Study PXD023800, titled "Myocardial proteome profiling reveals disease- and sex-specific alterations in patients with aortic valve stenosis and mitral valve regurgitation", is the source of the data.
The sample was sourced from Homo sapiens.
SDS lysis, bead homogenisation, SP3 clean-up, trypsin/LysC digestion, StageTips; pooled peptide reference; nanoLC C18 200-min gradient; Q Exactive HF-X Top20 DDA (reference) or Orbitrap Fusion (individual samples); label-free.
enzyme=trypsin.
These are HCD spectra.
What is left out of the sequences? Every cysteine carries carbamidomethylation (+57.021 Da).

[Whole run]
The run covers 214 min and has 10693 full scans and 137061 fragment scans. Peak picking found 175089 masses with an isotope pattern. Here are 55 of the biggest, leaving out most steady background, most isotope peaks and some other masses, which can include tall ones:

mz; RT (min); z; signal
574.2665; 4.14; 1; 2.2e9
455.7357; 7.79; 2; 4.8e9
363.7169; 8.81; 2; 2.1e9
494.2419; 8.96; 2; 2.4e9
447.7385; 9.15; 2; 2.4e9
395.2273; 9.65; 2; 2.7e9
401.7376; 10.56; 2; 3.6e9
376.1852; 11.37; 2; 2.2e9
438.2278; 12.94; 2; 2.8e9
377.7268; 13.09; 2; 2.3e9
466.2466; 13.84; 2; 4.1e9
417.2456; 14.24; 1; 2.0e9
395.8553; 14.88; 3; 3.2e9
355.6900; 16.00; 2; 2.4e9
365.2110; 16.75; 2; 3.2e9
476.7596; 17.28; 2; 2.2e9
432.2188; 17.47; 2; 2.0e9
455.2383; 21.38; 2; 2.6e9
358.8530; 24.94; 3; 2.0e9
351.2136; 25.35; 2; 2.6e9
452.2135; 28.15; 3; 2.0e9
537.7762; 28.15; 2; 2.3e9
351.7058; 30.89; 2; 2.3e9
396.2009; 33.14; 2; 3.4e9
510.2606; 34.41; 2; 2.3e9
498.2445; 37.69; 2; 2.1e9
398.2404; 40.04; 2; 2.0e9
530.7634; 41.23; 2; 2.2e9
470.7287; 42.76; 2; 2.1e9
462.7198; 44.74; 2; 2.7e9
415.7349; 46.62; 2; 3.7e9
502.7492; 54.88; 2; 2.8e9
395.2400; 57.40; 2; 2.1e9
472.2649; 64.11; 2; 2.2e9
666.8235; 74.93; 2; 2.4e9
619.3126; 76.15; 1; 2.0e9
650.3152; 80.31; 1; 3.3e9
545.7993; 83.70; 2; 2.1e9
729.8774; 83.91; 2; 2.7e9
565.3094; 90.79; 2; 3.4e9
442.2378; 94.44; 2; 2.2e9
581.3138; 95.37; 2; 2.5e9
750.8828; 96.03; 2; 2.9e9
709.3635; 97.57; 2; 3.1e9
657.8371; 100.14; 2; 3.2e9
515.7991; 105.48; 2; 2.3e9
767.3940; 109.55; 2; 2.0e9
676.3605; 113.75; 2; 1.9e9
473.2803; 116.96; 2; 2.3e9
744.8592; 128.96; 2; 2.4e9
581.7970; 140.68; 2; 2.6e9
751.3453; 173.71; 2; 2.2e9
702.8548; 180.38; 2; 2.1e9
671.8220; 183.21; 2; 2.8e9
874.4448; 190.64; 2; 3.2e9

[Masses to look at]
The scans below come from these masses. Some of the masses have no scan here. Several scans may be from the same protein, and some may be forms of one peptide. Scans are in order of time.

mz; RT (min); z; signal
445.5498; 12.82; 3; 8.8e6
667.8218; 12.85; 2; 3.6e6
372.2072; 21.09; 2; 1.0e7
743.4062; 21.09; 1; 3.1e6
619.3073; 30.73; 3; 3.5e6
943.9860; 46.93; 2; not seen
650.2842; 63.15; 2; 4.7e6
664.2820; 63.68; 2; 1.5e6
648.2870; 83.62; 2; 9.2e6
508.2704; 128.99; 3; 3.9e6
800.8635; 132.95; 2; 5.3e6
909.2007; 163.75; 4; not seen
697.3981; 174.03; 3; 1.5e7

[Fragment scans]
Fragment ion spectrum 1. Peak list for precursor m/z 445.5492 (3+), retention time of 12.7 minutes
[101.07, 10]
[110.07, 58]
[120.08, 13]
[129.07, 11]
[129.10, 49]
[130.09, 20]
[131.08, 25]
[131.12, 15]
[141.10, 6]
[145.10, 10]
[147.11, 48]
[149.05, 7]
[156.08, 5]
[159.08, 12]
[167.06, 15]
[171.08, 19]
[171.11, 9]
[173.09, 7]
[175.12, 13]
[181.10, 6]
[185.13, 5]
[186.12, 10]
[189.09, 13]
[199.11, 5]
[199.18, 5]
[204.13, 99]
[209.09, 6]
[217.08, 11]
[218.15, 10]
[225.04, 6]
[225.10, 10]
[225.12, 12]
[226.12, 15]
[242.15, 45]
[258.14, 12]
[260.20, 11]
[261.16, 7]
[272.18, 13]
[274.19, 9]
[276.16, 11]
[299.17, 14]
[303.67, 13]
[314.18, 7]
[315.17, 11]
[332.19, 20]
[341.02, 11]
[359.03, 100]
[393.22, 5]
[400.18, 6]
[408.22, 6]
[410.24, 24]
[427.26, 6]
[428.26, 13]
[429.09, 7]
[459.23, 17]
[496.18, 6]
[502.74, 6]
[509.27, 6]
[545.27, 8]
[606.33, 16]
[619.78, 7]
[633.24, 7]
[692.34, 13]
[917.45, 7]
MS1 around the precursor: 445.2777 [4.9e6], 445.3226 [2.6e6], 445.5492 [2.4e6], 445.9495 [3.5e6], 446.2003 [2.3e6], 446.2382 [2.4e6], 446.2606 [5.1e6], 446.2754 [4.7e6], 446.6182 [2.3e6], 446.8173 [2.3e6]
Fragment ions:
147.11  y1
545.27  y5
692.34  y6
917.45  y8
459.23  y8^2
502.74  y9^2
159.08  b2
129.10  y1-H2O
130.09  y1-NH3
400.18  b5-H2O
131.08  a2
101.07  imm(Q)
110.07  imm(H)
120.08  imm(F)
Proposed peptide: SATASPQFSSHSK
Assignment confidence: high, 99%
Protein: Sorbin and SH3 domain-containing protein 1 (SORBS1, Q9BX66)

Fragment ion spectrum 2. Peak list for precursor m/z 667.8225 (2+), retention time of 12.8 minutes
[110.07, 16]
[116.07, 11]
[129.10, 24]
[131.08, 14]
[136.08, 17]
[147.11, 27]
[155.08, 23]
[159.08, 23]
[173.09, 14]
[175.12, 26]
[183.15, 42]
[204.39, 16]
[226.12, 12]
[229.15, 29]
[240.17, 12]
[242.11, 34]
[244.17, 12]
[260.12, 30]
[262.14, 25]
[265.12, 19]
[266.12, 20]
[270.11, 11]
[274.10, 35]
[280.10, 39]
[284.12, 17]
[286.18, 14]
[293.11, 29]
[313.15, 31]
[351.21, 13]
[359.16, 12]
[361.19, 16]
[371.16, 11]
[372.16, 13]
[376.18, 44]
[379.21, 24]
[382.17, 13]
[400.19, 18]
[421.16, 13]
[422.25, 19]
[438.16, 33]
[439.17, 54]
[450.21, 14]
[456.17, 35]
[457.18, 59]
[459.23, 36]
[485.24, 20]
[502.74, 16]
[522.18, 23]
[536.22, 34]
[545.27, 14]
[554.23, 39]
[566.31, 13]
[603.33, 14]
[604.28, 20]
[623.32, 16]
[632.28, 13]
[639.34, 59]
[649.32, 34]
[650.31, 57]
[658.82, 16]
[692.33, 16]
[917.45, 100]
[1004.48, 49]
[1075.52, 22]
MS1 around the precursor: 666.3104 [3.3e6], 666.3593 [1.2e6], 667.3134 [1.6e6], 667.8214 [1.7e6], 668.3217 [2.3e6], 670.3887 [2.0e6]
Same neutral mass as scan 1, in a different charge state and at about the same time. Shared peaks include that scan's b2, y1, y5, y6, y8, y8^2 and y9^2.
Fragment ions:
147.11  y1
545.27  y5
692.33  y6
917.45  y8
459.23  y8^2
1004.48  y9
502.74  y9^2
1075.52  y10
159.08  b2
260.12  b3
129.10  y1-H2O
242.11  b3-H2O
313.15  b4-H2O
400.19  b5-H2O
131.08  a2
658.82  precursor-H2O^2
110.07  imm(H)
Proposed peptide: SATASPQFSSHSK
Assignment confidence: high, 99%
Protein: Sorbin and SH3 domain-containing protein 1 (SORBS1, Q9BX66)

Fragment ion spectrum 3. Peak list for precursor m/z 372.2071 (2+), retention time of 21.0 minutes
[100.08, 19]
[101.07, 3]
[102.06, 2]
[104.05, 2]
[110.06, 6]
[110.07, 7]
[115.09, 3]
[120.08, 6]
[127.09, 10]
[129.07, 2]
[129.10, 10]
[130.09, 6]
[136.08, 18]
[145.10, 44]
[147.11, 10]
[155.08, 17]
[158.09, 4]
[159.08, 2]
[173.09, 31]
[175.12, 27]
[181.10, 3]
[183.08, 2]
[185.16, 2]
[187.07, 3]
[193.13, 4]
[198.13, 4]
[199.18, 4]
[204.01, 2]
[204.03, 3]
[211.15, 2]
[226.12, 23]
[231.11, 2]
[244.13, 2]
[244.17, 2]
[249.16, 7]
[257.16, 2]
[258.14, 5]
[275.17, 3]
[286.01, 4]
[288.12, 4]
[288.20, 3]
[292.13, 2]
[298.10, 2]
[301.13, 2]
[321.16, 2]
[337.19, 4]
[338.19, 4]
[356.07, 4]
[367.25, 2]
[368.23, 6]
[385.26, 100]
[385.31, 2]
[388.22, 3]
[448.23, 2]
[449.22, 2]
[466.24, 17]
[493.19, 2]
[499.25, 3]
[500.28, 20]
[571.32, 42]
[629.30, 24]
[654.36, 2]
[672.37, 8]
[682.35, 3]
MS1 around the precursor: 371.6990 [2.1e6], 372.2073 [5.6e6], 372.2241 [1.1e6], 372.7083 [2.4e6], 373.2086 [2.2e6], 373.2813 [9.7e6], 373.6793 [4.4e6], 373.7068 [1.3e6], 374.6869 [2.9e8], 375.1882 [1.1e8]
Fragment ions:
175.12  y1
288.20  y2
385.26  y3
500.28  y4
571.32  y5
672.37  y6
173.09  b2
244.13  b3
158.09  y1-NH3
367.25  y3-H2O
368.23  y3-NH3
654.36  y6-H2O
155.08  b2-H2O
226.12  b3-H2O
145.10  a2
159.08  internal AD-CO
187.07  internal AD
211.15  internal PL
288.12  internal TAD
Proposed peptide: ATADPLR
Assignment confidence: high, 99%
Protein: Sorbin and SH3 domain-containing protein 1 (SORBS1, Q9BX66)

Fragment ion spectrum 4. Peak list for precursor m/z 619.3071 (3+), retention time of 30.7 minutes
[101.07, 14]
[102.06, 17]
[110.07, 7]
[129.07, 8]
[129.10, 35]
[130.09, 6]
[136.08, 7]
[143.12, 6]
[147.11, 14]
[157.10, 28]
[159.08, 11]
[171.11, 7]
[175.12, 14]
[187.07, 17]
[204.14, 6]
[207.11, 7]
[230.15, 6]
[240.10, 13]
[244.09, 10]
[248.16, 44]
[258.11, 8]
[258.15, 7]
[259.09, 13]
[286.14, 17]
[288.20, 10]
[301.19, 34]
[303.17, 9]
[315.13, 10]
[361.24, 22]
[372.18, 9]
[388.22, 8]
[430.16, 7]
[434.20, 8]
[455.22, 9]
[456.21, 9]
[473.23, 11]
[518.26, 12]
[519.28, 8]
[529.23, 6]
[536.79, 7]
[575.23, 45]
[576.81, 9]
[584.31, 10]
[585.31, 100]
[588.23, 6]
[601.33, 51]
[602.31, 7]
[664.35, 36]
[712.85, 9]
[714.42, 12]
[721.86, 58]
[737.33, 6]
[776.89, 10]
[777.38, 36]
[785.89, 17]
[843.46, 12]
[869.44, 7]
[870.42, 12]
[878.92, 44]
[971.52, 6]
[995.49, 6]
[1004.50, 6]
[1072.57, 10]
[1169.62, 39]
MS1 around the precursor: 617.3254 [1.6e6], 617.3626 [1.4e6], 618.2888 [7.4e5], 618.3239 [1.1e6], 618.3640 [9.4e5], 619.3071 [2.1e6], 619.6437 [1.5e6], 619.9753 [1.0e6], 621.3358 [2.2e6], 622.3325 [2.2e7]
Fragment ions:
147.11  y1
204.14  y2
301.19  y3
388.22  y4
714.42  y7
843.46  y8
971.52  y9
1072.57  y10
536.79  y10^2
1169.62  y11
585.31  y11^2
664.35  y13^2
721.86  y14^2
785.89  y15^2
878.92  y17^2
157.10  b2
286.14  b3
130.09  y1-NH3
712.85  y14-H2O^2
776.89  y15-H2O^2
777.38  y15-NH3^2
870.42  y17-NH3^2
129.10  a2
258.15  a3
159.08  internal SA
187.07  internal GE
240.10  internal EQ-H2O
244.09  internal QD
258.11  internal EQ
315.13  internal GEQ
456.21  internal PTQE
584.31  internal PTQEK
101.07  imm(Q)
102.06  imm(E)
Proposed peptide: VGEQDSAPTQEKPTSPGK
Assignment confidence: high, 99%
Protein: Sorbin and SH3 domain-containing protein 1 (SORBS1, Q9BX66)

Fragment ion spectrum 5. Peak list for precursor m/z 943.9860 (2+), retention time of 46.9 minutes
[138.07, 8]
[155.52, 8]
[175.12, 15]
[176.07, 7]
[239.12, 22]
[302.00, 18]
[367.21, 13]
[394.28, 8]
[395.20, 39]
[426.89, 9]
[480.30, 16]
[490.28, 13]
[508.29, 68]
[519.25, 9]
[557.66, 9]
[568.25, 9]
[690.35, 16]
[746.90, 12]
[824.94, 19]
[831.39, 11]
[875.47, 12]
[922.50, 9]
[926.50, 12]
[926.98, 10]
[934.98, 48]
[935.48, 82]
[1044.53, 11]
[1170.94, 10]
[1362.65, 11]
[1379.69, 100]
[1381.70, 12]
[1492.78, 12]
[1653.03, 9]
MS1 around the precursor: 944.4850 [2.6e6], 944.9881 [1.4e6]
Fragment ions:
175.12  y1
519.25  y4
1044.53  y8
1379.69  y11
690.35  y11^2
1492.78  y12
746.90  y12^2
824.94  y14^2
875.47  y15^2
239.12  b2
395.20  b4
508.29  b5
1362.65  y11-NH3
490.28  b5-H2O
367.21  a4
480.30  a5
934.98  precursor-H2O^2
935.48  precursor-NH3^2
Proposed peptide: HTGVIPTHHQFITNER
Assignment confidence: fairly high, 90%
Protein: Sorbin and SH3 domain-containing protein 1 (SORBS1, Q9BX66)

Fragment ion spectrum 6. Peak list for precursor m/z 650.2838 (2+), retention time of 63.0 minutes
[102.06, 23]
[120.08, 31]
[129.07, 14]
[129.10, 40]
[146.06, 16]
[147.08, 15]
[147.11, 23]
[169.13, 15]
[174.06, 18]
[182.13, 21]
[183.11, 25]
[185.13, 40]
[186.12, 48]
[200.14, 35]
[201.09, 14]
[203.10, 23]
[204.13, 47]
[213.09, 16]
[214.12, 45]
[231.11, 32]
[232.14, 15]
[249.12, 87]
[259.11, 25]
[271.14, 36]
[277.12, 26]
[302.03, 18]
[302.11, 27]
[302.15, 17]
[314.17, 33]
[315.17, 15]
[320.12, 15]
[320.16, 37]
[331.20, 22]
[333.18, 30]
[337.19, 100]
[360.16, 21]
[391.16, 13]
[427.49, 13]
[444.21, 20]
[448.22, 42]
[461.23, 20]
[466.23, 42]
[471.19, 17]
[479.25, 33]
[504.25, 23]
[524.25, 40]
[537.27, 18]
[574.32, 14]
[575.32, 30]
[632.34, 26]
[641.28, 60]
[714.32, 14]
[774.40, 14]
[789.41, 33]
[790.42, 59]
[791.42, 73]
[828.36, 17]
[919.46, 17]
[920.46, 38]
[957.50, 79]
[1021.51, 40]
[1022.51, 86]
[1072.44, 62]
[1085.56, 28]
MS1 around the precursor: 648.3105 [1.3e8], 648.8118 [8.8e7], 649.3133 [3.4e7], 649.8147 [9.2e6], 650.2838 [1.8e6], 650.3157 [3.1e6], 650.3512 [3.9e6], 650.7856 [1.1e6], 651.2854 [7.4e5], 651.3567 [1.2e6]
Fragment ions:
232.14  y2
524.25  y4
714.32  y5
828.36  y6
1072.44  y8
200.14  a2
315.17  a3
641.28  precursor-H2O^2
102.06  imm(E)
Proposed peptide: QVDENW(+3.99)YEGR
Assignment confidence: low, 40%
Close rivals: something else (low, 60%)
Protein: Sorbin and SH3 domain-containing protein 1 (SORBS1, Q9BX66), if the peptide is right

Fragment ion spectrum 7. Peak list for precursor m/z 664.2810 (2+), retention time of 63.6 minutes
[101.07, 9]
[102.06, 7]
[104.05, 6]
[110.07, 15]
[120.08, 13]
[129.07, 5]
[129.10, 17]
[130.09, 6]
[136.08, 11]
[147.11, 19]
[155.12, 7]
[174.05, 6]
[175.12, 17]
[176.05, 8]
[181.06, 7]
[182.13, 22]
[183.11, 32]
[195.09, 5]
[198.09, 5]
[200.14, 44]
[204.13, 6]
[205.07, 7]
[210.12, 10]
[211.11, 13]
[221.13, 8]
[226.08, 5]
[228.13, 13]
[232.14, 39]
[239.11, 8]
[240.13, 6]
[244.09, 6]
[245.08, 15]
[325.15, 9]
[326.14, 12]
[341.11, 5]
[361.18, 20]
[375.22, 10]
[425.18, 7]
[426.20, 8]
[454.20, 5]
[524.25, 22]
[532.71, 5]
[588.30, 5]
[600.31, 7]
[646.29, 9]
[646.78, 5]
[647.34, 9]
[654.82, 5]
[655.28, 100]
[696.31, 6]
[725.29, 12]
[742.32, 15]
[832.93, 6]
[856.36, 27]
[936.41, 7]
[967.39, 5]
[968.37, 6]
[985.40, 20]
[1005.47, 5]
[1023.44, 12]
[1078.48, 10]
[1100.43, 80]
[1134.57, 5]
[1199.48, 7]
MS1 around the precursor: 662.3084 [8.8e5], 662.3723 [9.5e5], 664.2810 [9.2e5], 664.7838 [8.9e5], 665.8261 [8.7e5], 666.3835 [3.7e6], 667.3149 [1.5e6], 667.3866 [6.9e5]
Fragment ions:
175.12  y1
232.14  y2
361.18  y3
524.25  y4
742.32  y5
856.36  y6
985.40  y7
1100.43  y8
228.13  b2
967.39  b7
725.29  y5-NH3
968.37  y7-NH3
210.12  b2-H2O
211.11  b2-NH3
325.15  b3-H2O
326.14  b3-NH3
454.20  b4-H2O
101.07  a1
200.14  a2
655.28  precursor-H2O^2
226.08  internal EN-H2O
244.09  internal EN
245.08  internal DE
102.06  imm(E)
136.08  imm(Y)
Proposed peptide: QVDENW(+31.99)YEGR
Assignment confidence: fairly high, 90%
Protein: Sorbin and SH3 domain-containing protein 1 (SORBS1, Q9BX66)

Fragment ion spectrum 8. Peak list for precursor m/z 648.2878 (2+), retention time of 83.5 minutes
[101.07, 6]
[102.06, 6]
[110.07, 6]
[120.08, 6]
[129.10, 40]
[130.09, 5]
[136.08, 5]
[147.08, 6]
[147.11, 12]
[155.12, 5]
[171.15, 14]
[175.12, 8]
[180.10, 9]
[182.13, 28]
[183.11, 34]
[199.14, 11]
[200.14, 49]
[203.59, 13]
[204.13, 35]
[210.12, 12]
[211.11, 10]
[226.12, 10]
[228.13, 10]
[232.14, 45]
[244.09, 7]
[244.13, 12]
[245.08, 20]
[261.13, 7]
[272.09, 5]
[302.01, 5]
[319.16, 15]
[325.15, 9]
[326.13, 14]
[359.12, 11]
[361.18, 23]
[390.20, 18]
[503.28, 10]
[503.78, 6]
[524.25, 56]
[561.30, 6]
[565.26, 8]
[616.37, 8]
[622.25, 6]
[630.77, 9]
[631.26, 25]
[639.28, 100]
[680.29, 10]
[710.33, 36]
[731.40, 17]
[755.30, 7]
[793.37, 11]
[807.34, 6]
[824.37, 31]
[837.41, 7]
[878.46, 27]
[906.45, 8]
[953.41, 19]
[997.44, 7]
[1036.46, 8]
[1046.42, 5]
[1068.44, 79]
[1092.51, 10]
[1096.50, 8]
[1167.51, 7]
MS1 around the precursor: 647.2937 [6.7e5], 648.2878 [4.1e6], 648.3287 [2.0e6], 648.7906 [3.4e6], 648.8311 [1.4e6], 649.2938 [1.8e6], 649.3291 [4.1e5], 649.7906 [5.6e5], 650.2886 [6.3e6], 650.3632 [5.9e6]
Compared with scan 7, the neutral mass is about 31.99 Da lighter. Shared peaks include scan 7's b2, y1, y2, y3 and y4. Moved by the same mass: scan 7's y5 to 710.33, y6 to 824.37, y7 to 953.41, y8 to 1068.44.
Fragment ions:
175.12  y1
232.14  y2
361.18  y3
524.25  y4
710.33  y5
824.37  y6
953.41  y7
1068.44  y8
1167.51  y9
228.13  b2
807.34  y6-NH3
210.12  b2-H2O
211.11  b2-NH3
325.15  b3-H2O
326.13  b3-NH3
755.30  b6-NH3
1046.42  b8-H2O
101.07  a1
200.14  a2
639.28  precursor-H2O^2
244.09  internal EN
245.08  internal DE
359.12  internal DEN
102.06  imm(E)
136.08  imm(Y)
Proposed peptide: QVDENWYEGR
Assignment confidence: high, 99%
Protein: Sorbin and SH3 domain-containing protein 1 (SORBS1, Q9BX66)
Further peaks fit a co-eluting peptide: SSDKFDIIADGK, charge 2, m/z 648.33; its peaks: y1 147.11, y2 204.13, y3 319.16, y4 390.20, y5 503.28, b5 565.26, y6 616.37, b6 680.29, y7 731.40, b7 793.37, y8 878.46, b8 906.45

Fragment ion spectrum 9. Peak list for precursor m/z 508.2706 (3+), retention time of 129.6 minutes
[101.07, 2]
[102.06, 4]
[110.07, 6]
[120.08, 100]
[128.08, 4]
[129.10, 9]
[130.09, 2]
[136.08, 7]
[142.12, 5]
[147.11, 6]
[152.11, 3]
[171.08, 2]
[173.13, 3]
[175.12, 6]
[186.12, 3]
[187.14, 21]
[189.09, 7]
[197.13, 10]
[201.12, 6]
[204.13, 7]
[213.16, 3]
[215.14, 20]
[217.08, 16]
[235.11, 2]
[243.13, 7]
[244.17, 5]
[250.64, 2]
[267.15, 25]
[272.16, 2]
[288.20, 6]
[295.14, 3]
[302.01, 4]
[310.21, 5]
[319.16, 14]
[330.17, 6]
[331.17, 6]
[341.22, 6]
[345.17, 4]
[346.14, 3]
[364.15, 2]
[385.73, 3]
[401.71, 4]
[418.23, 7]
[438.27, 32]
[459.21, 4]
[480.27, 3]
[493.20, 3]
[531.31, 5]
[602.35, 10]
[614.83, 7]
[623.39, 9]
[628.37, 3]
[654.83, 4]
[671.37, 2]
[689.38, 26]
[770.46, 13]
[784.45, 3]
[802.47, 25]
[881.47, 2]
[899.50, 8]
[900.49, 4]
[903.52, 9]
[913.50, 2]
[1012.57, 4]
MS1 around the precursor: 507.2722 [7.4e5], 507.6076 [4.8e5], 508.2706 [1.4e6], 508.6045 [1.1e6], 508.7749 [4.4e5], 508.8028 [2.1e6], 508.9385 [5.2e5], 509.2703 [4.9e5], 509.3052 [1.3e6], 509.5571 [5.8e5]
Fragment ions:
147.11  y1
244.17  y2
341.22  y3
438.27  y4
623.39  y6
770.46  y7
385.73  y7^2
899.50  y8
614.83  y11^2
295.14  b2
129.10  y1-H2O
130.09  y1-NH3
493.20  b4-H2O
267.15  a2
186.12  internal GK
189.09  internal SE-CO
217.08  internal SE
235.11  internal FS
243.13  internal EL
330.17  internal SEL
346.14  internal FSE-H2O
364.15  internal FSE
459.21  internal SELE
102.06  imm(E)
120.08  imm(F)
Proposed peptide: FFSELEFGKPPPK
Assignment confidence: high, 99%
Protein: Sorbin and SH3 domain-containing protein 1 (SORBS1, Q9BX66)
Further peaks fit a co-eluting peptide: LTLSALVDGK, charge 2, m/z 508.80; its peaks: y2 204.13, b2 215.14, y3 319.16, y4 418.23, y5 531.31, y6 602.35, y7 689.38, y8 802.47, y9 903.52

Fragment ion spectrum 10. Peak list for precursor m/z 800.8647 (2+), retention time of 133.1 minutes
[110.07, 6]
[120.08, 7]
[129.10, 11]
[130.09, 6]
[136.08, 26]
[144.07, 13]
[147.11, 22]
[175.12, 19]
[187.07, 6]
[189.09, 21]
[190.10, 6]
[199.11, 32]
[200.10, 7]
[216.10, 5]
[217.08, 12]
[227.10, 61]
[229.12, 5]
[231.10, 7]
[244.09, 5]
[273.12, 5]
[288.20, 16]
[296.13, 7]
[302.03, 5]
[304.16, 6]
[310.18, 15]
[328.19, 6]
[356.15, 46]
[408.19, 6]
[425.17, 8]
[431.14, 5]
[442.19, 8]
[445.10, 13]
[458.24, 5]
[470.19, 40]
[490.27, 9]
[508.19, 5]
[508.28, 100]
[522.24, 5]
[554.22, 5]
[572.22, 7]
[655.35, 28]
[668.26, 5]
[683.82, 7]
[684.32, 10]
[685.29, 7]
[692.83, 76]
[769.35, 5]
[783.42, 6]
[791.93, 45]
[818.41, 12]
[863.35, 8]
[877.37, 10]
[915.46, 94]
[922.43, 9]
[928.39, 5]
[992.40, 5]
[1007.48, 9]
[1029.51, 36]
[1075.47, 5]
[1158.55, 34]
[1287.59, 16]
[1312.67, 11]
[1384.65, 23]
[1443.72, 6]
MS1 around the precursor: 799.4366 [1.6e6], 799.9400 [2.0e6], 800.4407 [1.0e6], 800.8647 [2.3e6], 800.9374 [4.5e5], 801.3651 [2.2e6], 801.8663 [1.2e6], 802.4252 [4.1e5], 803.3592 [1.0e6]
Fragment ions:
147.11  y1
310.18  y2
508.28  y4
655.35  y5
818.41  y6
915.46  y7
458.24  y7^2
1029.51  y8
1158.55  y9
1287.59  y10
1384.65  y11
692.83  y11^2
217.08  b2
572.22  b5
129.10  y1-H2O
130.09  y1-NH3
490.27  y4-H2O
683.82  y11-H2O^2
296.13  b3-H2O
425.17  b4-H2O
668.26  b6-H2O
189.09  a2
199.11  internal TP
216.10  internal EN-CO
227.10  internal PE
244.09  internal EN
356.15  internal PEE
408.19  internal PYF
470.19  internal PEEN
522.24  internal NPYF
769.35  internal PYFPTY
120.08  imm(F)
136.08  imm(Y)
684.32  y11-H2O^2+i
Proposed peptide: DTPEENPYFPTYK
Assignment confidence: high, 99%
Protein: Sorbin and SH3 domain-containing protein 1 (SORBS1, Q9BX66)

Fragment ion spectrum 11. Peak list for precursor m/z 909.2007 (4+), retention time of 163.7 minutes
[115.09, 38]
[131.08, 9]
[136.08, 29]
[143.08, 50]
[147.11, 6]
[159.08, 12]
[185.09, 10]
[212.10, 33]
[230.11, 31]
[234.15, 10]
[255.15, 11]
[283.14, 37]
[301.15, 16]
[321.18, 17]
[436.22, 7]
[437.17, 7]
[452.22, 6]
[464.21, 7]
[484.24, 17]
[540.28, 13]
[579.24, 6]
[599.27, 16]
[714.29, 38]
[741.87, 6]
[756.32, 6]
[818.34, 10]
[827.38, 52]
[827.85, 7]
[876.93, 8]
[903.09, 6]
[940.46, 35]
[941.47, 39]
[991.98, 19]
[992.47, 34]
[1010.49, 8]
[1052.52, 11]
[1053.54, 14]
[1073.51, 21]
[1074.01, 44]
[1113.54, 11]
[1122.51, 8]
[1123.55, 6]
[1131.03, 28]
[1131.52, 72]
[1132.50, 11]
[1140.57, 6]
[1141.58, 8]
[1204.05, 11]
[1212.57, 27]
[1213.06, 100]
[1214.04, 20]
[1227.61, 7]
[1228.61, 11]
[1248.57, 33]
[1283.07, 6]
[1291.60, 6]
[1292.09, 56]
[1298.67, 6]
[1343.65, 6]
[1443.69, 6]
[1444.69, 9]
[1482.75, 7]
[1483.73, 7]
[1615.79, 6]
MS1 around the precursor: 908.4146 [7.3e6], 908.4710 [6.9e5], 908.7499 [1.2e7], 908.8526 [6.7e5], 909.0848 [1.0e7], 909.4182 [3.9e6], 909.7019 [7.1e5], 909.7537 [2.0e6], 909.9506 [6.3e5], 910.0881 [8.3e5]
Fragment ions:
147.11  y1
1052.52  y9
1482.75  y13
741.87  y13^2
1113.54  y20^2
1212.57  y22^2
540.28  b6
1010.49  b11
436.22  y8-H2O^2
991.98  y18-NH3^2
992.47  b11-H2O
136.08  imm(Y)
Proposed peptide: APSANVPQSSAISPTPEISSETPGYIYSSNFHAVK
Assignment confidence: low, 60%
Close rivals: something else (low, 40%)
Protein: Sorbin and SH3 domain-containing protein 1 (SORBS1, Q9BX66), if the peptide is right
Further peaks fit a co-eluting peptide: AASAYDYGSSHGLTDSSLLLDDYSSK, charge 3, m/z 908.42; its peaks: b2 143.08, b3 230.11, y2 234.15, b4 301.15, y3 321.18, b5 464.21, y4 484.24, b6 579.24, y5 599.27, y6 714.29, y7 827.38, y8 940.46, y11 1227.61, y13 1443.69

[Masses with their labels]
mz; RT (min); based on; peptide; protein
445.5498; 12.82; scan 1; SATASPQFSSHSK; SORBS1
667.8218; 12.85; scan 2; SATASPQFSSHSK; SORBS1
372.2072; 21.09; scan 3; ATADPLR; SORBS1
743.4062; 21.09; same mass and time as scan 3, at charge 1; ATADPLR; SORBS1
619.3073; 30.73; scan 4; VGEQDSAPTQEKPTSPGK; SORBS1
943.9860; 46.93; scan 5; HTGVIPTHHQFITNER; SORBS1
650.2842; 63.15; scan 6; QVDENW(+3.99)YEGR (only a guess); SORBS1, if the peptide is right
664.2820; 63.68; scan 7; QVDENW(+31.99)YEGR; SORBS1
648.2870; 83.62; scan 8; QVDENWYEGR; SORBS1
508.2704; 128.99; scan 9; FFSELEFGKPPPK; SORBS1
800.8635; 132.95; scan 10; DTPEENPYFPTYK; SORBS1
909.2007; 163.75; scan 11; APSANVPQSSAISPTPEISSETPGYIYSSNFHAVK (uncertain); SORBS1, if the peptide is right
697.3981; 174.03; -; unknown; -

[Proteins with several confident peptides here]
- Scans 1, 2, 3, 4, 5, 7, 8, 9 and 10: 7 peptides of Sorbin and SH3 domain-containing protein 1 (SORBS1, Q9BX66). These scans cover residues 26-32, 336-353, 408-420, 570-582, 761-776, 899-908 and 949-961 of its 1292 residues. Scans 6 and 11 may belong here too.